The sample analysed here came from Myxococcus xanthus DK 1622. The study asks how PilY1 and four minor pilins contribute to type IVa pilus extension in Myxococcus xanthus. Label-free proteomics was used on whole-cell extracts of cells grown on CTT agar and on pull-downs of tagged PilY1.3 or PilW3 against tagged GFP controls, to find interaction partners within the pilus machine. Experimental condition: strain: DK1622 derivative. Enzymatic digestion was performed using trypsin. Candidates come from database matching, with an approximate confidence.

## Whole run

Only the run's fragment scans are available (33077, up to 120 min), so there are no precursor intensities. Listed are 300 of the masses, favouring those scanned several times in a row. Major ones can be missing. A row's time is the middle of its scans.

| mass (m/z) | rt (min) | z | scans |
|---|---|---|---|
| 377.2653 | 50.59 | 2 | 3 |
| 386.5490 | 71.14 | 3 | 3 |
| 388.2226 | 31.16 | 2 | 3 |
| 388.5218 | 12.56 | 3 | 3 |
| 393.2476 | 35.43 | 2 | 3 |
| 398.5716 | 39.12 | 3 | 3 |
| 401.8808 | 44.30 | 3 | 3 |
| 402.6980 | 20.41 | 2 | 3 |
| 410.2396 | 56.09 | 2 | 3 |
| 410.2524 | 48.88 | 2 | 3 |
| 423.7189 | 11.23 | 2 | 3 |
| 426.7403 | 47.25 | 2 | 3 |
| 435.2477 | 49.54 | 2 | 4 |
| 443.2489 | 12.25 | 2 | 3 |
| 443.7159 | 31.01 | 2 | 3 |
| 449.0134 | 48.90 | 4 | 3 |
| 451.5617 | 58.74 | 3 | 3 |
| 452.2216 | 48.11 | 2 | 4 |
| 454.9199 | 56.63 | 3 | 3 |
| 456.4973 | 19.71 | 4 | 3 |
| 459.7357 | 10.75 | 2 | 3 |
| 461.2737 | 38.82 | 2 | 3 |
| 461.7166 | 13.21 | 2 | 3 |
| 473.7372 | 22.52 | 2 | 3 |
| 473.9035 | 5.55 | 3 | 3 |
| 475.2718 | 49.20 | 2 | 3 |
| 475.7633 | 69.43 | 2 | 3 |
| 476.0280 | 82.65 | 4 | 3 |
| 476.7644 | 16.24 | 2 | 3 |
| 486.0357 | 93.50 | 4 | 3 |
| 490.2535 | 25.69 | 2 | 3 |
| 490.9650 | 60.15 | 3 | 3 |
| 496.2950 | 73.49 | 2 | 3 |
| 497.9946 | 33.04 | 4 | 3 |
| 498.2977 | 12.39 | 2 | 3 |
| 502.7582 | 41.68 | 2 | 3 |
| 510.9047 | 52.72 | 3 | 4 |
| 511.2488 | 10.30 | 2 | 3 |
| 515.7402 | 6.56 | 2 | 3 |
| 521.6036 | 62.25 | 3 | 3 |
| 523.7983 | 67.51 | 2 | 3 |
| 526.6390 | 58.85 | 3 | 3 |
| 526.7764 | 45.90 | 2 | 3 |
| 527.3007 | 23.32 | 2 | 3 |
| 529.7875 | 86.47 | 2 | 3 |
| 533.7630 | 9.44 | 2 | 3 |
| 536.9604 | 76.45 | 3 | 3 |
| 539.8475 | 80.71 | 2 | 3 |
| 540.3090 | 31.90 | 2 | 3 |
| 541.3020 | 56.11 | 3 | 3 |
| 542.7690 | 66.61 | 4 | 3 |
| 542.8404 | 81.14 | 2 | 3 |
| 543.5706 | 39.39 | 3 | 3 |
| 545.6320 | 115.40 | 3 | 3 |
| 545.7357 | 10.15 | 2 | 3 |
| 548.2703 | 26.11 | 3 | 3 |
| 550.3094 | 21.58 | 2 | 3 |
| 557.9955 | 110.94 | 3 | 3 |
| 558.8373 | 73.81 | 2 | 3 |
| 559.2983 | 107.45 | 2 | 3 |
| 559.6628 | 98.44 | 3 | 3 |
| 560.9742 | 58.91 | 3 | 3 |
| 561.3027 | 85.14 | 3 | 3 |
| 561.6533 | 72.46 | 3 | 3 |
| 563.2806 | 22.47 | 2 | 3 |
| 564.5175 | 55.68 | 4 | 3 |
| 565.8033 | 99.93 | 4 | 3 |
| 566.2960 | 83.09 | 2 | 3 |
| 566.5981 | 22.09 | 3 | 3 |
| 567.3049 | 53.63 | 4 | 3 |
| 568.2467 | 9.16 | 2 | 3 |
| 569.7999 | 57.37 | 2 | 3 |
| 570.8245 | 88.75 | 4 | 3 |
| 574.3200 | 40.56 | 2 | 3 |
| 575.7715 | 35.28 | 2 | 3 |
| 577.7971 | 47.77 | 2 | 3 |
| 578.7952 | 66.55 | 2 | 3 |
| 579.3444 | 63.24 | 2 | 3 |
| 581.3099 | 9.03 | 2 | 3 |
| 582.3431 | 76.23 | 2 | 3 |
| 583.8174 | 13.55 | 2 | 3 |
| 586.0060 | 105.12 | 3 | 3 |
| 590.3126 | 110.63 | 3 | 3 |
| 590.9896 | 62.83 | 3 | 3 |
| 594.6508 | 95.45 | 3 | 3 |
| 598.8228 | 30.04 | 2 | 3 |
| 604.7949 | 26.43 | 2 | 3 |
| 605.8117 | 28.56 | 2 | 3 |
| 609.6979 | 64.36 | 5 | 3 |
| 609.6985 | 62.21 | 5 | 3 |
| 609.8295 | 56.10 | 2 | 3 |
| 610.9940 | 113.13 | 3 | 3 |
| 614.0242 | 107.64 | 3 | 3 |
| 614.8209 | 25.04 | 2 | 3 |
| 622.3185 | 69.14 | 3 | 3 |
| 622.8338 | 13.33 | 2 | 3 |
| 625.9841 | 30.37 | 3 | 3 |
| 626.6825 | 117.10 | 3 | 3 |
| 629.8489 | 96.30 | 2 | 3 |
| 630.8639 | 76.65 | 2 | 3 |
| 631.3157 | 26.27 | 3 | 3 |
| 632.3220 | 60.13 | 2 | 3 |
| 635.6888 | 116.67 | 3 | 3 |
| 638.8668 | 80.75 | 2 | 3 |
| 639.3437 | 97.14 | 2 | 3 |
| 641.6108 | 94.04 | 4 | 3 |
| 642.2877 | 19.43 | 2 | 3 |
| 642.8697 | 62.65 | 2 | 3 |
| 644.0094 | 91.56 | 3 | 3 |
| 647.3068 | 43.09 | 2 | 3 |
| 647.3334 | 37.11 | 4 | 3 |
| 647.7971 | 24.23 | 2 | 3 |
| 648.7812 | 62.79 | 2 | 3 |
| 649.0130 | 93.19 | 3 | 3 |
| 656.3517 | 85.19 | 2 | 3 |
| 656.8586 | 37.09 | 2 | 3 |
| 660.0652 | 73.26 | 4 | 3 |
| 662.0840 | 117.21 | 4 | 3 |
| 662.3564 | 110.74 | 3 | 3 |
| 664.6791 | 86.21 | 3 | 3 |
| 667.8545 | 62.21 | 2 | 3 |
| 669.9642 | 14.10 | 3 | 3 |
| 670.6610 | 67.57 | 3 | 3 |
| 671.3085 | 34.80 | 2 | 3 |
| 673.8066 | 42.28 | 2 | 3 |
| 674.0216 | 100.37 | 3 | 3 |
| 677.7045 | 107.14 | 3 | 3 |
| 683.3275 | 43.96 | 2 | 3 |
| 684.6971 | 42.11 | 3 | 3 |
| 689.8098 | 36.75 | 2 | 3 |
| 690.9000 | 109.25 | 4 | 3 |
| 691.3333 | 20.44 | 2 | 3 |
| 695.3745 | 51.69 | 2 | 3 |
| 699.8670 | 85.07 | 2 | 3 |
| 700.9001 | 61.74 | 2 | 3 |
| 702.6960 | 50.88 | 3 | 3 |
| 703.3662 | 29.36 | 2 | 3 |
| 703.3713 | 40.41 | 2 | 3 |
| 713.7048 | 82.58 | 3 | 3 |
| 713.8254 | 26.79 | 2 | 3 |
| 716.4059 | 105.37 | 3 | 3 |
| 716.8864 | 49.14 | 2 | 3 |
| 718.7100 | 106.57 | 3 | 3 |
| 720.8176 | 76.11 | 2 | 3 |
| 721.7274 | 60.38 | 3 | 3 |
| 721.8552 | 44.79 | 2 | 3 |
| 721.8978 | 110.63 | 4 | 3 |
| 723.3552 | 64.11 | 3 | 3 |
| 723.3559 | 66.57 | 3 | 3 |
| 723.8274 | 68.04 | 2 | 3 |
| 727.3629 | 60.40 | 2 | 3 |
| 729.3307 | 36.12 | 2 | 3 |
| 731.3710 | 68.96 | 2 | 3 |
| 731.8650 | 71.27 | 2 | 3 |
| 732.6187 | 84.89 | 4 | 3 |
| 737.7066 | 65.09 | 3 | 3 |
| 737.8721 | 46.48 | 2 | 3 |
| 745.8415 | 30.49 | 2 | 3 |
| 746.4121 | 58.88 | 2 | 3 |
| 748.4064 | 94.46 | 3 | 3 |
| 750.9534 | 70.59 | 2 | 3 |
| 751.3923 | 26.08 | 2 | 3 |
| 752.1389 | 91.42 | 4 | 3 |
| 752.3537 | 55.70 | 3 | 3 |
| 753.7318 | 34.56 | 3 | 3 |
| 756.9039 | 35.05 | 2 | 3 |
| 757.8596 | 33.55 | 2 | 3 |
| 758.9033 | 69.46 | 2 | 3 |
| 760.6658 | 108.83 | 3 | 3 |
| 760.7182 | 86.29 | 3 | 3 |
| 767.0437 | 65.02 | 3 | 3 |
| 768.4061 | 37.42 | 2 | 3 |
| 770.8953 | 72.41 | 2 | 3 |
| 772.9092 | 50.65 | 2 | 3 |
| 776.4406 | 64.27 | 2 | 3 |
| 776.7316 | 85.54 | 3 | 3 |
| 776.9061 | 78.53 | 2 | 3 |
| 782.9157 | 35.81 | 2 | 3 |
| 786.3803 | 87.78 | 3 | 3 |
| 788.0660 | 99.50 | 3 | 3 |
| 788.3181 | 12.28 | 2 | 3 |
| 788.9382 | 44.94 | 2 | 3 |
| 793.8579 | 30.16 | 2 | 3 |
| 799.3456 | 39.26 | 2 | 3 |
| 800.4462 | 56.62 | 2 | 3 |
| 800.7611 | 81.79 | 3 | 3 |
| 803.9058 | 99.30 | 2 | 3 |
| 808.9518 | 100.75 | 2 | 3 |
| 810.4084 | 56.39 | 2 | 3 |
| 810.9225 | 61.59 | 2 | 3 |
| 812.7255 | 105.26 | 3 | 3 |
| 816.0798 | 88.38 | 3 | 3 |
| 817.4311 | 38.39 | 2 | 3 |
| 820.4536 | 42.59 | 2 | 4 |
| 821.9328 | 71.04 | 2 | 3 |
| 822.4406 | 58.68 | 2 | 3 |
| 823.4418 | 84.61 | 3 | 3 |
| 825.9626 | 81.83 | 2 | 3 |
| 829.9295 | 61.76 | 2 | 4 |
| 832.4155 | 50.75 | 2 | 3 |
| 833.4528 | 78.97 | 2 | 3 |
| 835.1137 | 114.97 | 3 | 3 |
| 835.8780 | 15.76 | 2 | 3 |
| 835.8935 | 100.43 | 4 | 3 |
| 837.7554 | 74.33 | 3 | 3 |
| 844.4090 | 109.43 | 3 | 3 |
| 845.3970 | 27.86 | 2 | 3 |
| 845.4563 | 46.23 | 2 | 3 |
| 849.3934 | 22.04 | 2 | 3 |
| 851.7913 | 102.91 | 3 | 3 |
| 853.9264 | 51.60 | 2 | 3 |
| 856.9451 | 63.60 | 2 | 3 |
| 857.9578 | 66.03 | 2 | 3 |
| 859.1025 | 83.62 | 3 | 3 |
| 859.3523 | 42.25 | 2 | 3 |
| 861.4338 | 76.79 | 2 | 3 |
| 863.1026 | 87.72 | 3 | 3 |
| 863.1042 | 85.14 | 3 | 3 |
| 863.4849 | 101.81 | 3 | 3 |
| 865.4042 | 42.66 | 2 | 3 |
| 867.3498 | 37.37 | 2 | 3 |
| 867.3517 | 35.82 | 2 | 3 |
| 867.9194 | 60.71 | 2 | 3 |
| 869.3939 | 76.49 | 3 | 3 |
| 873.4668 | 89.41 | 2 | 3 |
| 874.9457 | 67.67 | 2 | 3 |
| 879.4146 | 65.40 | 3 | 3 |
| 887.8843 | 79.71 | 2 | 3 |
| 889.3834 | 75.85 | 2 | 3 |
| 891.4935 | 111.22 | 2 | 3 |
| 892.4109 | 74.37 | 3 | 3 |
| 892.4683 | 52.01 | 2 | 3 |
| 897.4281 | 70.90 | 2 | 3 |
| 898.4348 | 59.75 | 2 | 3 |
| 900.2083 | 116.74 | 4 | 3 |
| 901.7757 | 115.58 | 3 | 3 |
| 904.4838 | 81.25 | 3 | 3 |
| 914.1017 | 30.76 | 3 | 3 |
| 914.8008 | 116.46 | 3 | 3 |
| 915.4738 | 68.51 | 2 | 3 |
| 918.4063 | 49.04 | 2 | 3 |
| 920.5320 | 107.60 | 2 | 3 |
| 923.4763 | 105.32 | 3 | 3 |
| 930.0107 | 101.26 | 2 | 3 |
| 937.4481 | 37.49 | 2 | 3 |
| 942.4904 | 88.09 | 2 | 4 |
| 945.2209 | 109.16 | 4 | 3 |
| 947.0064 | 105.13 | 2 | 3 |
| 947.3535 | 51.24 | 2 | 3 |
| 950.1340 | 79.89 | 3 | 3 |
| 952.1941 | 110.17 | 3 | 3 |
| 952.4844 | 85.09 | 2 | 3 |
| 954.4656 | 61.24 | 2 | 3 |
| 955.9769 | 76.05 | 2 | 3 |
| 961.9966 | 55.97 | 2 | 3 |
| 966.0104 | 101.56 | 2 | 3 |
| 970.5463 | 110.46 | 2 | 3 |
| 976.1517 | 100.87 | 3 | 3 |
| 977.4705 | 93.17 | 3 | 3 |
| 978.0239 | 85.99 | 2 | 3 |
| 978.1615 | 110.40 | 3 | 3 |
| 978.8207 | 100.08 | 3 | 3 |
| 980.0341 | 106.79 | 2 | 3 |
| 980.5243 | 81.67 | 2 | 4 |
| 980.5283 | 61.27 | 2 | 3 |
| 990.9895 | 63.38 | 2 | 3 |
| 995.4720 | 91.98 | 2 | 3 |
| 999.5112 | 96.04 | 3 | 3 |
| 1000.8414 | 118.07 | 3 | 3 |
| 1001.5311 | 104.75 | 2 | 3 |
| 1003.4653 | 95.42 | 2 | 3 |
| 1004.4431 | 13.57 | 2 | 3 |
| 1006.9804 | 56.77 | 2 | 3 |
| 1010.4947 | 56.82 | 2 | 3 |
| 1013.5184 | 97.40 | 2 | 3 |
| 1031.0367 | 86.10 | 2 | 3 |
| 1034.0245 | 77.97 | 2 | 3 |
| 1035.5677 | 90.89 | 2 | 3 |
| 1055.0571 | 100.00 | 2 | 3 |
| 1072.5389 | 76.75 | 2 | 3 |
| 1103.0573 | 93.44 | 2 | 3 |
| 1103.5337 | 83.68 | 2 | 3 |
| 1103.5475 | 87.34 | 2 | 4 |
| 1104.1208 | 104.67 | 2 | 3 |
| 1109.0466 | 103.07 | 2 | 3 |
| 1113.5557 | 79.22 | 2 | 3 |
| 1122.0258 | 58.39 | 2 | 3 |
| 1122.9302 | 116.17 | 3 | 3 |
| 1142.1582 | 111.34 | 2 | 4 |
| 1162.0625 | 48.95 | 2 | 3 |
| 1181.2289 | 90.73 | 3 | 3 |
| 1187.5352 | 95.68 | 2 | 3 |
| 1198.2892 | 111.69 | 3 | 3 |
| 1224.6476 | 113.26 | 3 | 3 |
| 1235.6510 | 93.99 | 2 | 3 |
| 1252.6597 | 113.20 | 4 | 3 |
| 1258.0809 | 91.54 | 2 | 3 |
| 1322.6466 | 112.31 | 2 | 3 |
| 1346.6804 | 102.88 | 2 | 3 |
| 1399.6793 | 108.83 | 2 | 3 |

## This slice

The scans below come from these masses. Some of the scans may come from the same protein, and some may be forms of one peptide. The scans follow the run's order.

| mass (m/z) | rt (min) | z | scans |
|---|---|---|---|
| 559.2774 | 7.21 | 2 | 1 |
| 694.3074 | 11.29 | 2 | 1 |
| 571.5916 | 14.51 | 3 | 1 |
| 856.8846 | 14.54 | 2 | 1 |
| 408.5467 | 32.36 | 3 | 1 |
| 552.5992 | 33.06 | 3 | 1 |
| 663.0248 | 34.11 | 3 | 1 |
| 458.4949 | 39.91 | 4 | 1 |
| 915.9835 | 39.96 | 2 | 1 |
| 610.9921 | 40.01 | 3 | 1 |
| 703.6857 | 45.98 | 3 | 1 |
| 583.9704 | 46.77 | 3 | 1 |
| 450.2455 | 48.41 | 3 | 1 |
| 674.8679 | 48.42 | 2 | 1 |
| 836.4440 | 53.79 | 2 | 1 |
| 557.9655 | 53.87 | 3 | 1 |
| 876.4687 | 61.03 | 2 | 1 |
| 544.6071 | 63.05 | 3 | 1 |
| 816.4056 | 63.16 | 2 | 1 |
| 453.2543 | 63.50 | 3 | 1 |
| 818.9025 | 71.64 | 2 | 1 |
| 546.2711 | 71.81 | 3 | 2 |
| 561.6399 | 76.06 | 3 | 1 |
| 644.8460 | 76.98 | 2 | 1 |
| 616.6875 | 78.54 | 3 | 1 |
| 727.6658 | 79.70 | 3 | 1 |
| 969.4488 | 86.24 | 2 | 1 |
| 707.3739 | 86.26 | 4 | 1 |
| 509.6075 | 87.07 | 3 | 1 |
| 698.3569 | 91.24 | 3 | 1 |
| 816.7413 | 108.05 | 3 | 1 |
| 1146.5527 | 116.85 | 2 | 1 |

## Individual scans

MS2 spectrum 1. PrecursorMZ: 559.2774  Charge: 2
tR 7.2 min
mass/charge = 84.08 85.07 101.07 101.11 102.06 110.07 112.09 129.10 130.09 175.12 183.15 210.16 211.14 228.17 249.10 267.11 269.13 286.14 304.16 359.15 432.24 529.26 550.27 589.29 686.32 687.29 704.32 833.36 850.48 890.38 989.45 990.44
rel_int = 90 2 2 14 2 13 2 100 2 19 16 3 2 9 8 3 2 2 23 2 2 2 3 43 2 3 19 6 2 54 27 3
Ions assigned: 84.08 -> imm K-NH3, 101.11 -> a1+, 102.06 -> imm E, 112.09 -> imm R-NH3, 175.12 -> y1+, 210.16 -> b2-H2O+, 211.14 -> b2-NH3+, 228.17 -> b2+, 286.14 -> int. VGE, 304.16 -> y2+, 529.26 -> b5+, 550.27 -> precursor-H2O++, 589.29 -> y5+, 687.29 -> y6-NH3+, 704.32 -> y6+, 833.36 -> y7+, 890.38 -> y8+, 989.45 -> y9+
Possible identities: {"KVGEDGVEER": "99%"}
From: Lipoxygenase family protein (MXAN_1744, Q1DBH9)

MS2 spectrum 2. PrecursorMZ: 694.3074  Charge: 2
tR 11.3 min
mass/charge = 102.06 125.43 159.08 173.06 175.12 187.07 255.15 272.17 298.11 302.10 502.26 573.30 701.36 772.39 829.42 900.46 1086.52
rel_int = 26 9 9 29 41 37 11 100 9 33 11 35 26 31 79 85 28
Ions assigned: 102.06 -> imm E, 159.08 -> int. GE-CO, 173.06 -> b2+, 175.12 -> y1+, 187.07 -> int. GE, 255.15 -> y2-NH3+, 272.17 -> y2+, 302.10 -> b3+, 502.26 -> y4+, 573.30 -> y5+, 701.36 -> y6+, 772.39 -> y7+, 829.42 -> y8+, 900.46 -> y9+, 1086.52 -> y11+
Possible identities: {"DGEGEAGAQATEPR": "99%"}
From: DnaJ domain protein (MXAN_3349, Q1D726)

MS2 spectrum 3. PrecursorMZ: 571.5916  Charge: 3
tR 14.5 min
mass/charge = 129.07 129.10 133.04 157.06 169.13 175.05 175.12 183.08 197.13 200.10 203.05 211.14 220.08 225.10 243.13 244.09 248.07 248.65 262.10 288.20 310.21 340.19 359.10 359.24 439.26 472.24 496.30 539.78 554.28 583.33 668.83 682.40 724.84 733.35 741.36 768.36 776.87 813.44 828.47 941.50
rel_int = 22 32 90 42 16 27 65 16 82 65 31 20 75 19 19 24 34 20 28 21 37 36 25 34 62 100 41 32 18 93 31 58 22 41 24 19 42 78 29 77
Ions assigned: 133.04 -> a1+, 175.12 -> y1+, 220.08 -> a2+, 225.10 -> int. SH, 248.07 -> b2+, 248.65 -> y4++, 288.20 -> y2+, 359.10 -> b3-H2O+, 359.24 -> y3+, 496.30 -> y4+, 539.78 -> y9++, 583.33 -> y5+, 668.83 -> y12++, 682.40 -> y6+, 724.84 -> y13-NH3++, 733.35 -> y13++, 768.36 -> y14-NH3++, 776.87 -> y14++, 813.44 -> y7+, 941.50 -> y8+
Possible identities: {"C(+57.02)SEGNSHQMVSHALR": "99%"}
From: Lipoxygenase family protein (MXAN_1744, Q1DBH9)

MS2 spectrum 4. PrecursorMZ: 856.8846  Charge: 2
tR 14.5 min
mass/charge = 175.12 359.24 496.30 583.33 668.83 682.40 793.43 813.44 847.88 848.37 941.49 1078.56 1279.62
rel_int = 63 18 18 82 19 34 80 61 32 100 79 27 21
The same neutral mass as scan 3, at another charge and at about the same time. The peaks in common include scan 3's y1+, y3+, y4+, y5+, y6+, y7+, y8+ and y12++.
Ions assigned: 175.12 -> y1+, 359.24 -> y3+, 496.30 -> y4+, 583.33 -> y5+, 668.83 -> y12++, 682.40 -> y6+, 813.44 -> y7+, 847.88 -> precursor-H2O++, 848.37 -> precursor-NH3++, 941.49 -> y8+, 1078.56 -> y9+, 1279.62 -> y11+
Possible identities: {"C(+57.02)SEGNSHQMVSHALR": "99%"}
From: Lipoxygenase family protein (MXAN_1744, Q1DBH9)

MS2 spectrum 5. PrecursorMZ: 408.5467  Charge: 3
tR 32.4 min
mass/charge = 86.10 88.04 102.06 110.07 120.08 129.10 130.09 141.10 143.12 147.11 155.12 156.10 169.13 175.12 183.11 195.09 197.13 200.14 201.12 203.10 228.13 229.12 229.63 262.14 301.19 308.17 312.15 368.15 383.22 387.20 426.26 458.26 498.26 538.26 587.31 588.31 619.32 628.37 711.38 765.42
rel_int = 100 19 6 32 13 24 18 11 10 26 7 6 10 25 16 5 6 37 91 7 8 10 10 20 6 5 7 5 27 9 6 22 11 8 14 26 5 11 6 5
Ions assigned: 86.10 -> imm L/I, 88.04 -> a1+, 102.06 -> imm E, 110.07 -> imm H, 129.10 -> y1-H2O+, 130.09 -> y1-NH3+, 147.11 -> y1+, 169.13 -> int. PV-CO, 195.09 -> int. HG, 197.13 -> int. PV, 201.12 -> a2+, 229.12 -> b2+, 229.63 -> y4++, 262.14 -> y2+, 308.17 -> int. HGL, 312.15 -> b3-H2O+, 368.15 -> int. TEH, 383.22 -> y7++, 458.26 -> y4+, 498.26 -> y9++, 628.37 -> y6+, 765.42 -> y7+
Possible identities: {"DLTEHGLPVDK": "99%"}
From: Lipoxygenase family protein (MXAN_1744, Q1DBH9)

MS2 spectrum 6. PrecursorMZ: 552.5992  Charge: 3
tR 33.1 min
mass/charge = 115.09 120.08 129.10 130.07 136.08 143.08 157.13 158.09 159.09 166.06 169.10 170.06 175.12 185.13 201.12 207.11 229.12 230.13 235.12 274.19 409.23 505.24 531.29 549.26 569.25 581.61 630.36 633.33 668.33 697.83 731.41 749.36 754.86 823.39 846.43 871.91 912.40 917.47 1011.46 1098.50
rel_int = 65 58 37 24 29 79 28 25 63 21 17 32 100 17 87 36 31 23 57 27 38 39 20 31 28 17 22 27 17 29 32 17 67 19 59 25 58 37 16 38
Ions assigned: 115.09 -> a2+, 143.08 -> b2+, 158.09 -> y1-NH3+, 175.12 -> y1+, 409.23 -> y3+, 505.24 -> y14+++, 668.33 -> y5+, 912.40 -> y7+, 1011.46 -> y8+, 1098.50 -> y9+
Possible identities: {"AAAGSSLSVDEVC(+57.02)PHR": "99%"}
From: ATP-dependent dethiobiotin synthetase BioD (bioD, Q1DCV7)

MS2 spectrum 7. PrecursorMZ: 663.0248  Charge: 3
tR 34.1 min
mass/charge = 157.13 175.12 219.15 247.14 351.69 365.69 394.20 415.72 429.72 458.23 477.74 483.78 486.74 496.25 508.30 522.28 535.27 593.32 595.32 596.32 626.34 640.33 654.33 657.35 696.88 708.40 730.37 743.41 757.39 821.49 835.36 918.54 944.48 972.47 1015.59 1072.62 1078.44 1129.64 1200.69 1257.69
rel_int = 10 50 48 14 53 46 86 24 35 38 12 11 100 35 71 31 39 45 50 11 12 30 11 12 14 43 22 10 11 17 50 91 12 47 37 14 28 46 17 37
Ions assigned: 175.12 -> y1+, 365.69 -> b6++, 394.20 -> b7++, 429.72 -> b8++, 458.23 -> b9++, 477.74 -> b10-H2O++, 486.74 -> b10++, 496.25 -> y4+, 508.30 -> y9++, 522.28 -> b4+, 535.27 -> b11++, 593.32 -> b5+, 595.32 -> y5+, 640.33 -> b13++, 657.35 -> precursor-NH3+++, 696.88 -> b14++, 708.40 -> y6+, 730.37 -> b6+, 821.49 -> y7+, 918.54 -> y8+, 944.48 -> a10+, 972.47 -> b10+, 1015.59 -> y9+, 1072.62 -> y10+, 1129.64 -> y11+, 1257.69 -> y13+
Possible identities: {"RVHEAHGAGGPPLIVYTGR": "99%"}
From: histidine kinase (MXAN_0712, Q1DEE3)

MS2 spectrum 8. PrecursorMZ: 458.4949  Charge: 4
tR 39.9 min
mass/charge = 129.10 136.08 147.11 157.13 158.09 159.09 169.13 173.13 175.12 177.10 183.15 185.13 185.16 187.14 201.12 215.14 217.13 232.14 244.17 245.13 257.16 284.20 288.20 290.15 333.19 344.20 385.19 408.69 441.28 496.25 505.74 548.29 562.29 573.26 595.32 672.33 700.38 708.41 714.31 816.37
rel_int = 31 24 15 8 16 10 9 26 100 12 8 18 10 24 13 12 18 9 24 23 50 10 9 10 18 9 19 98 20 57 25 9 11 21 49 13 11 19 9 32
Against scan 7, this peptide measures about 156.10 Da lighter. Recurring here: scan 7's y1+, y4+, y5+ and y6+. Shifted by that mass, divided by the ion's charge: that scan's b10+ to 816.37 (b9+ here), b10++ to 408.69 (b9++ here), b13++ to 562.29 (b12++ here).
Ions assigned: 136.08 -> imm Y, 158.09 -> y1-NH3+, 175.12 -> y1+, 232.14 -> y2+, 333.19 -> y3+, 408.69 -> b9++, 496.25 -> y4+, 505.74 -> b11++, 562.29 -> b12++, 595.32 -> y5+, 708.41 -> y6+, 816.37 -> b9+
Possible identities: {"VHEAHGAGGPPLIVYTGR": "90%"}
From: histidine kinase (MXAN_0712, Q1DEE3)

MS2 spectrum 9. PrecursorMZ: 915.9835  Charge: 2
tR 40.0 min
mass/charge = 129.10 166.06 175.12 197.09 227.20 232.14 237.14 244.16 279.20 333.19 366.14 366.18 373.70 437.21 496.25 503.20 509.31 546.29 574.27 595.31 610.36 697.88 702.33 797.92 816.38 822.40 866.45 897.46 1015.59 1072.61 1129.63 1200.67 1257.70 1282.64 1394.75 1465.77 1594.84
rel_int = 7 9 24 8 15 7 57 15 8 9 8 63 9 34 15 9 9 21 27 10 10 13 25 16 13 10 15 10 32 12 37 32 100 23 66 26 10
Same neutral mass as scan 8, in a different charge state and at about the same time. Recurring here: scan 8's b9+, y1+, y2+, y3+, y4+ and y5+.
Ions assigned: 175.12 -> y1+, 232.14 -> y2+, 237.14 -> b2+, 333.19 -> y3+, 366.18 -> b3+, 437.21 -> b4+, 496.25 -> y4+, 574.27 -> b5+, 595.31 -> y5+, 697.88 -> y14++, 702.33 -> b7+, 797.92 -> y16++, 816.38 -> b9+, 866.45 -> y17++, 1015.59 -> y9+, 1072.61 -> y10+, 1129.63 -> y11+, 1200.67 -> y12+, 1257.70 -> y13+, 1394.75 -> y14+, 1465.77 -> y15+, 1594.84 -> y16+
Possible identities: {"VHEAHGAGGPPLIVYTGR": "99%"}
From: histidine kinase (MXAN_0712, Q1DEE3)

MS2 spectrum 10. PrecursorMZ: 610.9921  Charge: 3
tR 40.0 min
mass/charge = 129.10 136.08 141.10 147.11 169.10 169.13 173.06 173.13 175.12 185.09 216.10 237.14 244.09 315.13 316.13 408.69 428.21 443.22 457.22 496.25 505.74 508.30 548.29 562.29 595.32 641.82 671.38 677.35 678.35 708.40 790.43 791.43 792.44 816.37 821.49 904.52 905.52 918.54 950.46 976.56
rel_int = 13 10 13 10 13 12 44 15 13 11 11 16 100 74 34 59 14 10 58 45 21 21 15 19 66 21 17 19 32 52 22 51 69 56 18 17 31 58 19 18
The same neutral mass as scan 9, at another charge and at about the same time. The peaks in common include that scan's b2+, b9+, y1+, y4+ and y5+.
Ions assigned: 136.08 -> imm Y, 175.12 -> y1+, 237.14 -> b2+, 408.69 -> b9++, 457.22 -> b10++, 496.25 -> y4+, 505.74 -> b11++, 508.30 -> y9++, 562.29 -> b12++, 595.32 -> y5+, 708.40 -> y6+, 816.37 -> b9+, 821.49 -> y7+, 918.54 -> y8+
Possible identities: {"VHEAHGAGGPPLIVYTGR": "90%"}
From: histidine kinase (MXAN_0712, Q1DEE3)

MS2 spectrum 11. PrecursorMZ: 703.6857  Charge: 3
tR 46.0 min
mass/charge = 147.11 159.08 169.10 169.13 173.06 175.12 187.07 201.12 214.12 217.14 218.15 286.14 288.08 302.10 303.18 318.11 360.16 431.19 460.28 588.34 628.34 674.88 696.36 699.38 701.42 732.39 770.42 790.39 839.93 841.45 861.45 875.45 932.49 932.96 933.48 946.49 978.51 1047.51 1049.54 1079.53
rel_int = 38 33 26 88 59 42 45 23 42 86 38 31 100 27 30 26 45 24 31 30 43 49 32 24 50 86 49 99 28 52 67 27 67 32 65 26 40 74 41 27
Ions assigned: 175.12 -> y1+, 214.12 -> int. AAA, 217.14 -> a2+, 286.14 -> int. DAV, 303.18 -> y2+, 318.11 -> int. MDA, 360.16 -> b3+, 431.19 -> b4+, 628.34 -> y5+, 696.36 -> y14++, 699.38 -> y6+, 770.42 -> y7+, 790.39 -> y16++, 839.93 -> y17++, 841.45 -> y8+, 875.45 -> y18++, 932.96 -> y19++, 978.51 -> y9+, 1049.54 -> y10+
Possible identities: {"LMDAVSTGGEVAHAAAPVEQR": "99%"}
From: DnaJ domain protein (MXAN_3349, Q1D726)
Apparently also in the isolation window: GDDADAC(+57.02)LQELAK (2+, m/z 703.32): 147.11 -> y1+, 173.06 -> b2+, 218.15 -> y2+, 288.08 -> b3+, 460.28 -> y4+, 588.34 -> y5+, 701.42 -> y6+, 861.45 -> y7+, 932.49 -> y8+, 1047.51 -> y9+

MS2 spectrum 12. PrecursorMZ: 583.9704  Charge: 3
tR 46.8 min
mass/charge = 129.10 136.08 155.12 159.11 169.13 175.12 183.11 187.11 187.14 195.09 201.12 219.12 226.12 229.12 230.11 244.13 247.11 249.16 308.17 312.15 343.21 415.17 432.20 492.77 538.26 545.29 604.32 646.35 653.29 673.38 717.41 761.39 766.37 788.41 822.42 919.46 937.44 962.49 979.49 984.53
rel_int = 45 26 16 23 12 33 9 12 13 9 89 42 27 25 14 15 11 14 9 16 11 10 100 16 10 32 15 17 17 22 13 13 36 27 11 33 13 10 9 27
Relative to scan 5, the neutral mass is about 526.27 Da heavier. The peaks in common include that scan's b2+. Shifted by that mass, divided by the ion's charge: that scan's y1+ to 673.38 (y5+ here), y2+ to 788.41 (y6+ here), y4+ to 984.53 (y8+ here), y4++ to 492.77 (y8++ here), y7++ to 646.35 (y11++ here).
Ions assigned: 175.12 -> y1+, 195.09 -> int. HG, 201.12 -> a2+, 229.12 -> b2+, 244.13 -> int. DK, 308.17 -> int. HGL, 312.15 -> b3-H2O+, 415.17 -> y3-NH3+, 432.20 -> y3+, 492.77 -> y8++, 545.29 -> y4+, 646.35 -> y11++, 653.29 -> b6+, 673.38 -> y5+, 761.39 -> y13++, 766.37 -> b7+, 788.41 -> y6+, 962.49 -> b9+, 984.53 -> y8+
Possible identities: {"DLTEHGLPVDKLPC(+57.02)R": "99%"}
From: Lipoxygenase family protein (MXAN_1744, Q1DBH9)

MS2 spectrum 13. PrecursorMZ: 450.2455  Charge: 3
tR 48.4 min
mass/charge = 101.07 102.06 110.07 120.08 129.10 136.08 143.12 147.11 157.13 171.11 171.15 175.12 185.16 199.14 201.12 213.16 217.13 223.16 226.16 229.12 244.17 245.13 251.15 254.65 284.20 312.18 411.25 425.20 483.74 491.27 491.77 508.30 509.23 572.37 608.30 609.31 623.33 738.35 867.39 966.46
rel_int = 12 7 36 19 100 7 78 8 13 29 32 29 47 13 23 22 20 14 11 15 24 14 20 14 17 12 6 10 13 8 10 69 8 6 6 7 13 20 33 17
Ions assigned: 102.06 -> imm E, 110.07 -> imm H, 143.12 -> a2+, 171.11 -> b2+, 171.15 -> int. VV-CO, 175.12 -> y1+, 185.16 -> int. LV-CO, 199.14 -> int. VV, 201.12 -> int. VE-CO, 213.16 -> int. LV, 229.12 -> int. VE, 254.65 -> y4++, 284.20 -> b3+, 312.18 -> y2+, 411.25 -> y3+, 425.20 -> y7-H2O++, 483.74 -> y8++, 491.27 -> y4-NH3+, 508.30 -> y4+, 623.33 -> y5+, 738.35 -> y6+, 867.39 -> y7+, 966.46 -> y8+
Possible identities: {"GLLVVEDDPVHR": "99%"}
From: histidine kinase (MXAN_0712, Q1DEE3)

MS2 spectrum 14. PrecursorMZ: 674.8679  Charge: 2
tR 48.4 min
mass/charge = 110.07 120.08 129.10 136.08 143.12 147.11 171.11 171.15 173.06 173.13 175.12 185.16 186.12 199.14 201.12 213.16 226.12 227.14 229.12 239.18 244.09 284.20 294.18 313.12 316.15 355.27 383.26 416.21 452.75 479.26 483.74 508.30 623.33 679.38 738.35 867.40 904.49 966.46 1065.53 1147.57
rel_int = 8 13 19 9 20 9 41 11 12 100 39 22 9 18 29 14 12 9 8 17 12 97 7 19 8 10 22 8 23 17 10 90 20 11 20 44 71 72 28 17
Same neutral mass as scan 13, in a different charge state and at about the same time. Recurring here: scan 13's b3+, y1+, y4+, y5+, y6+, y7+, y8+ and y8++.
Ions assigned: 110.07 -> imm H, 143.12 -> a2+, 171.11 -> b2+, 171.15 -> int. VV-CO, 175.12 -> y1+, 185.16 -> int. LV-CO, 199.14 -> int. VV, 213.16 -> int. LV, 229.12 -> int. VE, 284.20 -> b3+, 355.27 -> a4+, 383.26 -> b4+, 483.74 -> y8++, 508.30 -> y4+, 623.33 -> y5+, 738.35 -> y6+, 867.40 -> y7+, 966.46 -> y8+, 1065.53 -> y9+
Possible identities: {"GLLVVEDDPVHR": "99%"}
From: histidine kinase (MXAN_0712, Q1DEE3)
Apparently also in the isolation window: SIDGAPQSLGQFK (2+, m/z 674.35): 147.11 -> y1+, 201.12 -> b2+, 294.18 -> y2+, 316.15 -> b3+, 479.26 -> y4+, 679.38 -> y6+, 904.49 -> y8+, 1147.57 -> y11+

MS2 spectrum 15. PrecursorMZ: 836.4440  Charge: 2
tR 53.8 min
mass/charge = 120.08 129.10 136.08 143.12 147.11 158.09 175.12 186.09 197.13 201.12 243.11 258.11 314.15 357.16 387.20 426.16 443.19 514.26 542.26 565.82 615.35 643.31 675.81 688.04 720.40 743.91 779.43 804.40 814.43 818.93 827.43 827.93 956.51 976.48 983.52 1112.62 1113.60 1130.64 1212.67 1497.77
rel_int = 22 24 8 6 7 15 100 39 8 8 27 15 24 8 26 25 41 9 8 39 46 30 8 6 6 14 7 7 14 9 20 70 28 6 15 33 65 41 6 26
Ions assigned: 136.08 -> imm Y, 158.09 -> a2+, 175.12 -> y1+, 186.09 -> b2+, 197.13 -> int. VP, 243.11 -> b3+, 258.11 -> int. GAE, 314.15 -> b4+, 387.20 -> y3+, 426.16 -> b5-NH3+, 443.19 -> b5+, 514.26 -> a6+, 542.26 -> b6+, 565.82 -> y9++, 615.35 -> y10++, 743.91 -> y13++, 779.43 -> y14++, 827.43 -> precursor-H2O++, 827.93 -> precursor-NH3++, 1112.62 -> y9-H2O+, 1113.60 -> y9-NH3+, 1130.64 -> y9+, 1212.67 -> y10-NH3+, 1497.77 -> b14+
Possible identities: {"NAGAEVPYTILRPDR": "99%"}
From: Lipoxygenase family protein (MXAN_1744, Q1DBH9)

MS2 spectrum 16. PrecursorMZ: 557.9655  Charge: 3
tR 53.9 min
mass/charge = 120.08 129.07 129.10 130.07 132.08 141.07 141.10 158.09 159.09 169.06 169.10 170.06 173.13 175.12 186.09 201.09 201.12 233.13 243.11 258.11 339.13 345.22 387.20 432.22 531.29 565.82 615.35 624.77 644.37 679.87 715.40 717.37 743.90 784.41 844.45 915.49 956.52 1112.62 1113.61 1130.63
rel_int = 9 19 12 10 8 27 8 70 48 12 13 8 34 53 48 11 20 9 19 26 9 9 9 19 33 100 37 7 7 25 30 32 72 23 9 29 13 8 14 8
Same neutral mass as scan 15, at another charge and at about the same time. Shared peaks include scan 15's b2+, b3+, y1+, y3+, y9+, y9++, y10++ and y13++.
Ions assigned: 129.07 -> int. AG, 158.09 -> a2+, 169.06 -> b2-NH3+, 175.12 -> y1+, 186.09 -> b2+, 201.09 -> int. AE, 243.11 -> b3+, 258.11 -> int. GAE, 387.20 -> y3+, 565.82 -> y9++, 615.35 -> y10++, 679.87 -> y11++, 715.40 -> y12++, 743.90 -> y13++, 1112.62 -> y9-H2O+, 1113.61 -> y9-NH3+, 1130.63 -> y9+
Possible identities: {"NAGAEVPYTILRPDR": "99%"}
From: Lipoxygenase family protein (MXAN_1744, Q1DBH9)

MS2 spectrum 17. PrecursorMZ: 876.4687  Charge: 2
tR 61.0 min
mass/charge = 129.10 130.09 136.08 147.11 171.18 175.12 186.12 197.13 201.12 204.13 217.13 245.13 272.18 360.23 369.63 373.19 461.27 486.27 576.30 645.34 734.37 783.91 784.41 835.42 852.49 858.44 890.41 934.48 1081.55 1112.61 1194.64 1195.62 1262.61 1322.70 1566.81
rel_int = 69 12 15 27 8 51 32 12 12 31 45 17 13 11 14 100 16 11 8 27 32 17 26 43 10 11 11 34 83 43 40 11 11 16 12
Ions assigned: 129.10 -> y1-H2O+, 130.09 -> y1-NH3+, 147.11 -> y1+, 186.12 -> b2+, 201.12 -> int. VT, 204.13 -> y2+, 217.13 -> int. PF-CO, 245.13 -> int. PF, 360.23 -> y4+, 373.19 -> int. PFQ, 461.27 -> y5+, 486.27 -> int. PFQI, 576.30 -> y6+, 734.37 -> y8+, 783.91 -> y15++, 784.41 -> y15++ 13C, 835.42 -> y9+, 934.48 -> y10+, 1081.55 -> y11+, 1194.64 -> y12+, 1322.70 -> y13+, 1566.81 -> y15+
Possible identities: {"GKPFQIFVTGTDTGVGK": "99%"}
From: ATP-dependent dethiobiotin synthetase BioD (bioD, Q1DCV7)

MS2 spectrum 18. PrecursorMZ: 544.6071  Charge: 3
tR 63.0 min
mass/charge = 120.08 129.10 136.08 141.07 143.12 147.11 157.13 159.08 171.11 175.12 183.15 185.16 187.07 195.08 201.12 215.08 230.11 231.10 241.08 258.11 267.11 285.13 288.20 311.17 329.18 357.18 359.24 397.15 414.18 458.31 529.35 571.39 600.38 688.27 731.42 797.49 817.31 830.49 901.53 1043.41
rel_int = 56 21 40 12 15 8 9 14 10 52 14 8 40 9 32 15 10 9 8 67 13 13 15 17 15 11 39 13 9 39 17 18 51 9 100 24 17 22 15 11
Ions assigned: 120.08 -> imm F, 136.08 -> imm Y, 175.12 -> y1+, 231.10 -> a2+, 241.08 -> b2-H2O+, 288.20 -> y2+, 359.24 -> y3+, 414.18 -> int. FHE, 458.31 -> y4+, 571.39 -> y5+, 688.27 -> b5-H2O+, 797.49 -> y7+, 817.31 -> b6-H2O+, 1043.41 -> b8-H2O+
Possible identities: {"EEYFHEPELVAIR": "99%"}
From: Lipoxygenase family protein (MXAN_1744, Q1DBH9)
Apparently also in the isolation window: ADAVMAQLLR (2+, m/z 544.30): 187.07 -> b2+, 258.11 -> b3+, 357.18 -> b4+, 529.35 -> y4+, 600.38 -> y5+, 731.42 -> y6+, 830.49 -> y7+, 901.53 -> y8+

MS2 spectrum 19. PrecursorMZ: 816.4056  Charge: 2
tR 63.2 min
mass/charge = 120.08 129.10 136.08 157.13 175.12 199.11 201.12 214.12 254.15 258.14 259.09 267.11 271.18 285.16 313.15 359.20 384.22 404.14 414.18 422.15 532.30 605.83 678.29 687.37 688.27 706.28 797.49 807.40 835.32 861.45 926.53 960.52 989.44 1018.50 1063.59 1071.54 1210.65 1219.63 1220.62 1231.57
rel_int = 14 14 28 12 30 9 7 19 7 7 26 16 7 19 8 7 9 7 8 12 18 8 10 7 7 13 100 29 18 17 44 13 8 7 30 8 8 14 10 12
Ions assigned: 120.08 -> imm F, 136.08 -> imm Y, 175.12 -> y1+, 259.09 -> b2+, 267.11 -> int. HE, 271.18 -> y2-NH3+, 404.14 -> b3-H2O+, 414.18 -> int. FHE, 422.15 -> b3+, 532.30 -> y9++, 605.83 -> y10++, 678.29 -> a5+, 687.37 -> y11++, 688.27 -> b5-H2O+, 706.28 -> b5+, 797.49 -> y7+, 807.40 -> precursor-H2O++, 835.32 -> b6+, 926.53 -> y8+, 1063.59 -> y9+, 1210.65 -> y10+
Possible identities: {"EEYFHEPELVAIR": "99%"}
From: Lipoxygenase family protein (MXAN_1744, Q1DBH9)

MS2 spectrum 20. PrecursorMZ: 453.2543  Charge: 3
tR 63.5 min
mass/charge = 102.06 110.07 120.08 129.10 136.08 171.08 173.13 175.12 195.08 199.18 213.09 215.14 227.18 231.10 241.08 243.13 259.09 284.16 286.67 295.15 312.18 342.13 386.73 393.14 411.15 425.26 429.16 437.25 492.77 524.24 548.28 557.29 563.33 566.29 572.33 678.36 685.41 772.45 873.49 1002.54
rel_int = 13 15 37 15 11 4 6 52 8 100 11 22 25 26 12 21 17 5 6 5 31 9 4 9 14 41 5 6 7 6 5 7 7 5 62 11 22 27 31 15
Ions assigned: 102.06 -> imm E, 110.07 -> imm H, 120.08 -> imm F, 175.12 -> y1+, 199.18 -> a2+, 213.09 -> int. ET-H2O, 215.14 -> int. LE-CO, 227.18 -> b2+, 231.10 -> int. ET, 241.08 -> int. EE-H2O, 243.13 -> int. LE, 259.09 -> int. EE, 286.67 -> y4++, 295.15 -> y2-NH3+, 312.18 -> y2+, 386.73 -> y6++, 425.26 -> y3+, 437.25 -> y7++, 492.77 -> y8-H2O++, 557.29 -> y9-H2O++, 566.29 -> y9++, 572.33 -> y4+, 685.41 -> y5+, 772.45 -> y6+, 873.49 -> y7+, 1002.54 -> y8+
Possible identities: {"LLEETSLFLHR": "99%"}
From: histidine kinase (MXAN_0712, Q1DEE3)

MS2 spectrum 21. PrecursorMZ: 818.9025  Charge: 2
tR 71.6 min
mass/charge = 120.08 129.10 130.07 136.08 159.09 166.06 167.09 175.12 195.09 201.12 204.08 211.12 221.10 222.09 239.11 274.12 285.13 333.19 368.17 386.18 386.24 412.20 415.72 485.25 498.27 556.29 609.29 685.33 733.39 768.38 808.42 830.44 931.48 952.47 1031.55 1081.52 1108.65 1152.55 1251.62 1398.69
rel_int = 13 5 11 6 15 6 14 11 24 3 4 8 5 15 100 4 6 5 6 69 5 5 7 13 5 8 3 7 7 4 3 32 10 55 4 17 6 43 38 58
Ions assigned: 120.08 -> imm F, 175.12 -> y1+, 211.12 -> a2+, 221.10 -> b2-H2O+, 239.11 -> b2+, 285.13 -> int. HF, 368.17 -> b3-H2O+, 386.18 -> b3+, 485.25 -> b4+, 556.29 -> b5+, 609.29 -> y5+, 685.33 -> b6+, 768.38 -> y13++, 952.47 -> y8+, 1081.52 -> y9+, 1152.55 -> y10+, 1251.62 -> y11+, 1398.69 -> y12+
Possible identities: {"THFVAEPFVMATMR": "99%"}
From: Lipoxygenase family protein (MXAN_1744, Q1DBH9)

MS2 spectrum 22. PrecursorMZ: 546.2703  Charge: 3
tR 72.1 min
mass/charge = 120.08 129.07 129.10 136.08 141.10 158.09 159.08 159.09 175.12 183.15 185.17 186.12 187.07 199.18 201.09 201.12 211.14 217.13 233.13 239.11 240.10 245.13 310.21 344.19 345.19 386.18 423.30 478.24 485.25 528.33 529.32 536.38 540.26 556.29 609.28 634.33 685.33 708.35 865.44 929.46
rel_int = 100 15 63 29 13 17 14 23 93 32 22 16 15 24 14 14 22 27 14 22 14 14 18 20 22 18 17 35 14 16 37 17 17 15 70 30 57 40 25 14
The same neutral mass as scan 21, in a different charge state and at about the same time. Recurring here: scan 21's b2+, b3+, b4+, b5+, b6+, y1+ and y5+.
Ions assigned: 120.08 -> imm F, 158.09 -> y1-NH3+, 175.12 -> y1+, 201.09 -> int. AE, 217.13 -> int. PF-CO, 239.11 -> b2+, 245.13 -> int. PF, 344.19 -> int. PFV, 386.18 -> b3+, 478.24 -> y4+, 485.25 -> b4+, 540.26 -> precursor-H2O+++, 556.29 -> b5+, 609.28 -> y5+, 685.33 -> b6+, 708.35 -> y6+, 929.46 -> b8+
Possible identities: {"THFVAEPFVMATMR": "99%"}
From: Lipoxygenase family protein (MXAN_1744, Q1DBH9)

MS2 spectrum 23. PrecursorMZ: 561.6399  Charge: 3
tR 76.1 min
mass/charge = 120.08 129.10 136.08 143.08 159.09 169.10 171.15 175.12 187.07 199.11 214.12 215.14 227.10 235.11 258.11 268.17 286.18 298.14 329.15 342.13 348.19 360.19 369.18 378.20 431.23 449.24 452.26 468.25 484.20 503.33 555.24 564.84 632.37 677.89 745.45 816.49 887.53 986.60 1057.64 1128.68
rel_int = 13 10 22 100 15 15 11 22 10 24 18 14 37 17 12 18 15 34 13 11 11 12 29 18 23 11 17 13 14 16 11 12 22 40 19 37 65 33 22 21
Ions assigned: 143.08 -> b2+, 175.12 -> y1+, 187.07 -> int. AD, 199.11 -> int. PE-CO, 214.12 -> b3+, 227.10 -> int. PE, 258.11 -> int. AAD, 298.14 -> int. PEA, 329.15 -> b4+, 342.13 -> int. DPE, 369.18 -> int. PEAA, 468.25 -> int. PEAAV, 503.33 -> y4+, 555.24 -> b6+, 564.84 -> y11++, 632.37 -> y5+, 677.89 -> y13++, 745.45 -> y6+, 816.49 -> y7+, 887.53 -> y8+, 986.60 -> y9+, 1057.64 -> y10+, 1128.68 -> y11+
Possible identities: {"AAADPEAAVAALESLKR": "99%"}
From: histidine kinase (MXAN_0712, Q1DEE3)

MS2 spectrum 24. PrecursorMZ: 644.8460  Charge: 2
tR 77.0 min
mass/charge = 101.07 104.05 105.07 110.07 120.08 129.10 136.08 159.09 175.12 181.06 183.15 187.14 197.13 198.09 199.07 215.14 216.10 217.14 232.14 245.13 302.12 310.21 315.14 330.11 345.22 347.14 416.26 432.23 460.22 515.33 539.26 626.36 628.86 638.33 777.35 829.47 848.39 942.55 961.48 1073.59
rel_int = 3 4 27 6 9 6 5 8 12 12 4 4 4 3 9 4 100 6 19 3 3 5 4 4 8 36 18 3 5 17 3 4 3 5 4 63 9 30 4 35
Ions assigned: 101.07 -> imm Q, 104.05 -> imm M, 159.09 -> imm W, 175.12 -> y1+, 198.09 -> b2-H2O+, 199.07 -> b2-NH3+, 216.10 -> b2+, 217.14 -> int. ML-CO, 232.14 -> y2+, 245.13 -> int. ML, 315.14 -> int. WQ, 330.11 -> b3-NH3+, 345.22 -> y3+, 347.14 -> b3+, 416.26 -> y4+, 432.23 -> a4+, 460.22 -> b4+, 515.33 -> y5+, 626.36 -> y6-NH3+, 829.47 -> y7+, 942.55 -> y8+, 1073.59 -> y9+
Possible identities: {"SQMLWQVAIGR": "99%"}
From: Lipoxygenase family protein (MXAN_1744, Q1DBH9)

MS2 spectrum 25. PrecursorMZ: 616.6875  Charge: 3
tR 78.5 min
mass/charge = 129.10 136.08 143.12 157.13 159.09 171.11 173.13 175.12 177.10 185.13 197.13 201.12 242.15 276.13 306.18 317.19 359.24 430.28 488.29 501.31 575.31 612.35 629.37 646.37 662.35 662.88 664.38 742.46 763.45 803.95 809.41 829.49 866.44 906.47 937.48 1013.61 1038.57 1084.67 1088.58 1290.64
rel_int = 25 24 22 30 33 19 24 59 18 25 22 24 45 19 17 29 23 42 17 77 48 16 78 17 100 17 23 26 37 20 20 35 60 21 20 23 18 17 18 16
Ions assigned: 175.12 -> y1+, 242.15 -> b3+, 317.19 -> y3+, 430.28 -> y4+, 501.31 -> y5+, 612.35 -> y6-NH3+, 629.37 -> y6+, 742.46 -> y7+, 803.95 -> y16++, 829.49 -> y8+, 906.47 -> b10+, 1013.61 -> y10+, 1088.58 -> b12-H2O+
Possible identities: {"AGLGTLNHAALSLQALAAR": "99%"}
From: ATP-dependent dethiobiotin synthetase BioD (bioD, Q1DCV7)
Apparently also in the isolation window: IGAVHSVVFAGFSSEALR (3+, m/z 616.33): 171.11 -> b2+, 359.24 -> y3+, 488.29 -> y4+, 575.31 -> y5+, 662.35 -> y6+, 664.38 -> b7+, 763.45 -> b8+, 809.41 -> y7+, 866.44 -> y8+, 937.48 -> y9+, 1038.57 -> b11+

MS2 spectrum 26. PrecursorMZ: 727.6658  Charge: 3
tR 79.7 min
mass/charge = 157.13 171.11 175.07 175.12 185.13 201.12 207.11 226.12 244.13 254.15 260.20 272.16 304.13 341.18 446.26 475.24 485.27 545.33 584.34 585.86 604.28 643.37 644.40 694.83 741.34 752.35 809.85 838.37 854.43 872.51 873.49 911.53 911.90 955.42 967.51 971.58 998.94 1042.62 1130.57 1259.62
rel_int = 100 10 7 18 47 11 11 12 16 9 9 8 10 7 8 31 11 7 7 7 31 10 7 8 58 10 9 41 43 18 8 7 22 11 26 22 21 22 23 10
Ions assigned: 157.13 -> a2+, 175.07 -> int. SS, 175.12 -> y1+, 185.13 -> b2+, 201.12 -> int. LS, 254.15 -> b3-H2O+, 272.16 -> b3+, 341.18 -> b4-H2O+, 475.24 -> y4+, 604.28 -> y5+, 694.83 -> y11++, 741.34 -> y6+, 752.35 -> y12++, 809.85 -> y13++, 838.37 -> y14++, 854.43 -> y7+, 911.90 -> y15++, 955.42 -> y16++, 967.51 -> y8+, 998.94 -> y17++, 1130.57 -> y9+, 1259.62 -> y10+
Possible identities: {"ALSSFGDDEEYLLHEGGWR": "99%"}
From: Lipoxygenase family protein (MXAN_1744, Q1DBH9)
Apparently also in the isolation window: GIDKAVEVVVGELK (2+, m/z 728.43): 171.11 -> b2+, 260.20 -> y2+, 446.26 -> y4+, 485.27 -> b5+, 545.33 -> y5+, 584.34 -> b6+, 644.40 -> y6+, 872.51 -> y8+, 971.58 -> y9+, 1042.62 -> y10+

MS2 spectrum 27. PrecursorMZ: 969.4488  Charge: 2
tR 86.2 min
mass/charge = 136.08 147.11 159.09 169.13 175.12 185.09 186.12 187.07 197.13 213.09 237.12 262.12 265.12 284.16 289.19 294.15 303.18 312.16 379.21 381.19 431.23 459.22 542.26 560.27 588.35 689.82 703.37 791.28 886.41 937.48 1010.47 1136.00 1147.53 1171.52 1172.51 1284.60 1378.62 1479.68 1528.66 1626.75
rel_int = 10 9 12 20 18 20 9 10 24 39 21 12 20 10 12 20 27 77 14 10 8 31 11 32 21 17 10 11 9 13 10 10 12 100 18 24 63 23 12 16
Ions assigned: 136.08 -> imm Y, 147.11 -> y1+, 159.09 -> imm W, 169.13 -> int. PV-CO, 185.09 -> a2+, 187.07 -> int. DA, 197.13 -> int. PV, 213.09 -> b2+, 284.16 -> a3+, 289.19 -> y3+, 294.15 -> b3-H2O+, 312.16 -> b3+, 431.23 -> a4+, 459.22 -> b4+, 542.26 -> b5-H2O+, 560.27 -> b5+, 588.35 -> y5+, 689.82 -> y12++, 703.37 -> y6+, 886.41 -> b8+, 937.48 -> y8+, 1378.62 -> y12+, 1479.68 -> y13+, 1626.75 -> y14+
Possible identities: {"DPVFTPNDDAYDWLAAK": "99%"}
From: Lipoxygenase family protein (MXAN_1744, Q1DBH9)
Apparently also in the isolation window: GFGFIVQDGGGEDVFVHHSAINMDGFR (3+, m/z 970.12): 175.12 -> y1+, 262.12 -> b3+, 379.21 -> y3+, 1010.47 -> y9+, 1147.53 -> y10+

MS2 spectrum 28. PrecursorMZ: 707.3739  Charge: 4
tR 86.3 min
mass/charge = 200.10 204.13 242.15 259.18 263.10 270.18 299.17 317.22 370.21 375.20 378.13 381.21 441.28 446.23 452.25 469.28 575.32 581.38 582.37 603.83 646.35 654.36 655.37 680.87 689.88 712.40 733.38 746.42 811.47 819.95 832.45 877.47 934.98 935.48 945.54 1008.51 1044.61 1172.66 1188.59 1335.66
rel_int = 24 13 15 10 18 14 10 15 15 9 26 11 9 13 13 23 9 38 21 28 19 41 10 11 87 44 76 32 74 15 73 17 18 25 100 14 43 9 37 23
Ions assigned: 204.13 -> y2+, 263.10 -> int. FD, 299.17 -> int. QLG, 317.22 -> y3+, 378.13 -> int. FDD, 575.32 -> y11++, 603.83 -> y12++, 654.36 -> y13++, 655.37 -> b7+, 680.87 -> y14-H2O++, 689.88 -> y14++, 712.40 -> b8+, 746.42 -> y15++, 811.47 -> b9+, 819.95 -> y16++, 877.47 -> y17++, 934.98 -> y18++, 935.48 -> y18++ 13C, 1008.51 -> y19++, 1188.59 -> b12+, 1335.66 -> b13+
Possible identities: {"KGLLDAGGVFDDFIATGGPDKGHLQLGK": "90%"}
From: Lipoxygenase family protein (MXAN_1744, Q1DBH9)
Apparently also in the isolation window: GLAQVLVSTVAAER (2+, m/z 707.41): 242.15 -> b3+, 370.21 -> b4+, 375.20 -> y3+, 446.23 -> y4+, 469.28 -> b5+, 646.35 -> y6+, 733.38 -> y7+, 832.45 -> y8+, 945.54 -> y9+, 1044.61 -> y10+, 1172.66 -> y11+

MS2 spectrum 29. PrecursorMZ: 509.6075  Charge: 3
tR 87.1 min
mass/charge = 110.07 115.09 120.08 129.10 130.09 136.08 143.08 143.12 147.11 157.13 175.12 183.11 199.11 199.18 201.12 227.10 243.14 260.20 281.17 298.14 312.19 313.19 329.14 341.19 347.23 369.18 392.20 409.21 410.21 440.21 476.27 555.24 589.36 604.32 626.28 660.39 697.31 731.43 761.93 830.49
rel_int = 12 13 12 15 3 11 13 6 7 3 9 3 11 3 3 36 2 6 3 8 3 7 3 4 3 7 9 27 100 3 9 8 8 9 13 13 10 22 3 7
Against scan 23, this peptide measures about 156.10 Da lighter. The peaks in common include that scan's b2+, b4+ and b6+. Shifted by that mass: that scan's y4+ to 347.23 (y3+ here), y5+ to 476.27 (y4+ here), y6+ to 589.36 (y5+ here), y7+ to 660.39 (y6+ here), y8+ to 731.43 (y7+ here).
Ions assigned: 115.09 -> a2+, 129.10 -> y1-H2O+, 130.09 -> y1-NH3+, 143.08 -> b2+, 147.11 -> y1+, 260.20 -> y2+, 298.14 -> int. PEA, 329.14 -> b4+, 347.23 -> y3+, 369.18 -> int. PEAA, 476.27 -> y4+, 555.24 -> b6+, 589.36 -> y5+, 626.28 -> b7+, 660.39 -> y6+, 697.31 -> b8+, 731.43 -> y7+, 830.49 -> y8+
Possible identities: {"AAADPEAAVAALESLK": "99%"}
From: histidine kinase (MXAN_0712, Q1DEE3)

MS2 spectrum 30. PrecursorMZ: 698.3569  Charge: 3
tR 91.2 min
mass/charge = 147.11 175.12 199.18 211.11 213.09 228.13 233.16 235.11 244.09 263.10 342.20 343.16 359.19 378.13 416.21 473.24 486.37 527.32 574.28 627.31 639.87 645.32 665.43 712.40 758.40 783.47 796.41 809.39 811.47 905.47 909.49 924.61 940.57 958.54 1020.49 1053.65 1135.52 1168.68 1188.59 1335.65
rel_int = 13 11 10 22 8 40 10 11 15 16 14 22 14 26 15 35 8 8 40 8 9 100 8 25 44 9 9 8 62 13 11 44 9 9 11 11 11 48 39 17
Compared with scan 28, this peptide measures about 733.42 Da lighter. Recurring here: that scan's b8+, b9+, b12+ and b13+.
Ions assigned: 147.11 -> y1+, 213.09 -> int. PD, 235.11 -> int. FD-CO, 244.09 -> int. DAG, 263.10 -> int. FD, 342.20 -> int. LLD, 359.19 -> y3+, 378.13 -> int. FDD, 416.21 -> y4+, 473.24 -> y5+, 527.32 -> b5+, 574.28 -> y6+, 627.31 -> y7-H2O+, 645.32 -> y7+, 712.40 -> b8+, 758.40 -> y8+, 811.47 -> b9+, 905.47 -> y9+, 958.54 -> b10+, 1020.49 -> y10+, 1135.52 -> y11+, 1188.59 -> b12+, 1335.65 -> b13+
Possible identities: {"KGLLDAGGVFDDFIATGGPDK": "99%"}
From: Lipoxygenase family protein (MXAN_1744, Q1DBH9)
Apparently also in the isolation window: VQDEPEVLLLLK (2+, m/z 698.41): 228.13 -> b2+, 343.16 -> b3+, 486.37 -> y4+, 924.61 -> y8+, 1053.65 -> y9+, 1168.68 -> y10+

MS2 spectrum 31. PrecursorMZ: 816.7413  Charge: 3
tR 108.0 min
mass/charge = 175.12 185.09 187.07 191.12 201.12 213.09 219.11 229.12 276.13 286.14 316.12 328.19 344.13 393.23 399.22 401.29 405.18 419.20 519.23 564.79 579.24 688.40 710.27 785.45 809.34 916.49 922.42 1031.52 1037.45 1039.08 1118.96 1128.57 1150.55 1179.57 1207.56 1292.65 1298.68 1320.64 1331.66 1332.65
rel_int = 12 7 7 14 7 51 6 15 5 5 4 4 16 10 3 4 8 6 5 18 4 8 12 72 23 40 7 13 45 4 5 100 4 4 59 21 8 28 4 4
Ions assigned: 175.12 -> y1+, 185.09 -> int. PD-CO, 201.12 -> int. LD-CO, 213.09 -> int. PD, 229.12 -> int. LD, 286.14 -> int. DLG, 328.19 -> int. VLD, 344.13 -> int. PDM, 393.23 -> y7++, 399.22 -> int. LDLG, 401.29 -> y3+, 405.18 -> b6++, 419.20 -> b3+, 519.23 -> b8++, 564.79 -> y10++, 579.24 -> b4+, 688.40 -> y6+, 710.27 -> b5+, 785.45 -> y7+, 809.34 -> b6+, 916.49 -> y8+, 922.42 -> b7+, 1031.52 -> y9+, 1037.45 -> b8+, 1128.57 -> y10+, 1150.55 -> b9+, 1179.57 -> a10+, 1207.56 -> b10+, 1292.65 -> a11+, 1298.68 -> y12+, 1320.64 -> b11+
Possible identities: {"RFDC(+57.02)MVLDLGLPDMPGTELIR": "99%"}
From: histidine kinase (MXAN_0712, Q1DEE3)

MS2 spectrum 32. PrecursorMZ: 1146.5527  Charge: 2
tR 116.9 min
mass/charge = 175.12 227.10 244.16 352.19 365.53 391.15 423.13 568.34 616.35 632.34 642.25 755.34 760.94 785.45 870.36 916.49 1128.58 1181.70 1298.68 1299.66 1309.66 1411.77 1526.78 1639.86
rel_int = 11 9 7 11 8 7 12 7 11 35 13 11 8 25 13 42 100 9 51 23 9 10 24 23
Against scan 31, the neutral mass is about 156.11 Da lighter. Shared peaks include scan 31's y1+, y7+, y8+, y10+ and y12+. Moved by the same mass: scan 31's b4+ to 423.13 (b3+ here).
Ions assigned: 175.12 -> y1+, 391.15 -> int. C(+57.02)MV, 423.13 -> b3+, 785.45 -> y7+, 916.49 -> y8+, 1128.58 -> y10+, 1298.68 -> y12+, 1411.77 -> y13+, 1526.78 -> y14+, 1639.86 -> y15+
Possible identities: {"FDC(+57.02)MVLDLGLPDMPGTELIR": "90%"}
From: histidine kinase (MXAN_0712, Q1DEE3)

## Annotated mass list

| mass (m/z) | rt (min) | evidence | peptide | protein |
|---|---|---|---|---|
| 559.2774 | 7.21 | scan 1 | KVGEDGVEER | Lipoxygenase family protein (Q1DBH9) |
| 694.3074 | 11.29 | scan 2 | DGEGEAGAQATEPR | DnaJ domain protein (Q1D726) |
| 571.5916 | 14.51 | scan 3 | C(+57.02)SEGNSHQMVSHALR | Lipoxygenase family protein (Q1DBH9) |
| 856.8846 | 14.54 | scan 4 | C(+57.02)SEGNSHQMVSHALR | Lipoxygenase family protein (Q1DBH9) |
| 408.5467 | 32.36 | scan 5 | DLTEHGLPVDK | Lipoxygenase family protein (Q1DBH9) |
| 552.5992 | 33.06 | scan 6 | AAAGSSLSVDEVC(+57.02)PHR | bioD |
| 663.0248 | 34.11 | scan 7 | RVHEAHGAGGPPLIVYTGR | histidine kinase (Q1DEE3) |
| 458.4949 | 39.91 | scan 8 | VHEAHGAGGPPLIVYTGR | histidine kinase (Q1DEE3) |
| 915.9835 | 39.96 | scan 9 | VHEAHGAGGPPLIVYTGR | histidine kinase (Q1DEE3) |
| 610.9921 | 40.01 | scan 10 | VHEAHGAGGPPLIVYTGR | histidine kinase (Q1DEE3) |
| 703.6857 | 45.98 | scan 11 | LMDAVSTGGEVAHAAAPVEQR | DnaJ domain protein (Q1D726) |
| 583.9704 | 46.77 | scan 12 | DLTEHGLPVDKLPC(+57.02)R | Lipoxygenase family protein (Q1DBH9) |
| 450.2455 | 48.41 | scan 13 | GLLVVEDDPVHR | histidine kinase (Q1DEE3) |
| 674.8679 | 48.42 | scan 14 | GLLVVEDDPVHR | histidine kinase (Q1DEE3) |
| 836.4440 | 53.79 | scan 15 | NAGAEVPYTILRPDR | Lipoxygenase family protein (Q1DBH9) |
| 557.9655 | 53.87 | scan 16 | NAGAEVPYTILRPDR | Lipoxygenase family protein (Q1DBH9) |
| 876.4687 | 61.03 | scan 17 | GKPFQIFVTGTDTGVGK | bioD |
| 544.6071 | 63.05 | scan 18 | EEYFHEPELVAIR | Lipoxygenase family protein (Q1DBH9) |
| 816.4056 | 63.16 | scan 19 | EEYFHEPELVAIR | Lipoxygenase family protein (Q1DBH9) |
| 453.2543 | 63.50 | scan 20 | LLEETSLFLHR | histidine kinase (Q1DEE3) |
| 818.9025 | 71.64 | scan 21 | THFVAEPFVMATMR | Lipoxygenase family protein (Q1DBH9) |
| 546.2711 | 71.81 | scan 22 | THFVAEPFVMATMR | Lipoxygenase family protein (Q1DBH9) |
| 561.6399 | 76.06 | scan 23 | AAADPEAAVAALESLKR | histidine kinase (Q1DEE3) |
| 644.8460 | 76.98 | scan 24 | SQMLWQVAIGR | Lipoxygenase family protein (Q1DBH9) |
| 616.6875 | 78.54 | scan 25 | AGLGTLNHAALSLQALAAR | bioD |
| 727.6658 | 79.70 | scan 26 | ALSSFGDDEEYLLHEGGWR | Lipoxygenase family protein (Q1DBH9) |
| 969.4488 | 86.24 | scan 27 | DPVFTPNDDAYDWLAAK | Lipoxygenase family protein (Q1DBH9) |
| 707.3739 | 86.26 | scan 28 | KGLLDAGGVFDDFIATGGPDKGHLQLGK | Lipoxygenase family protein (Q1DBH9) |
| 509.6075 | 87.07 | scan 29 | AAADPEAAVAALESLK | histidine kinase (Q1DEE3) |
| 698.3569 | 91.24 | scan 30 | KGLLDAGGVFDDFIATGGPDK | Lipoxygenase family protein (Q1DBH9) |
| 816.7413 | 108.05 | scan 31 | RFDC(+57.02)MVLDLGLPDMPGTELIR | histidine kinase (Q1DEE3) |
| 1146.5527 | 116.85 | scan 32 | FDC(+57.02)MVLDLGLPDMPGTELIR | histidine kinase (Q1DEE3) |

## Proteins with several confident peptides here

- Scans 1, 3, 4, 5, 12, 15, 16, 18, 19, 21, 22, 24, 26, 27, 28 and 30: 12 peptides of Lipoxygenase family protein (MXAN_1744, Q1DBH9). These scans cover residues 293-302, 334-350, 355-383, 411-438, 512-526, 594-636 and 654-668 of its 675 residues.
- Scans 2 and 11: 2 peptides of DnaJ domain protein (MXAN_3349, Q1D726). These scans cover residues 85-105 and 157-170 of its 579 residues.
- Scans 6, 17 and 25: 3 peptides of ATP-dependent dethiobiotin synthetase BioD (bioD, Q1DCV7). These scans cover residues 5-21, 63-78 and 148-166 of its 227 residues.
- Scans 7, 8, 9, 10, 13, 14, 20, 23, 29, 31 and 32: 8 peptides of histidine kinase (MXAN_0712, Q1DEE3). These scans cover residues 1663-1679, 1687-1698, 1729-1768 and 1796-1806 of its 1967 residues.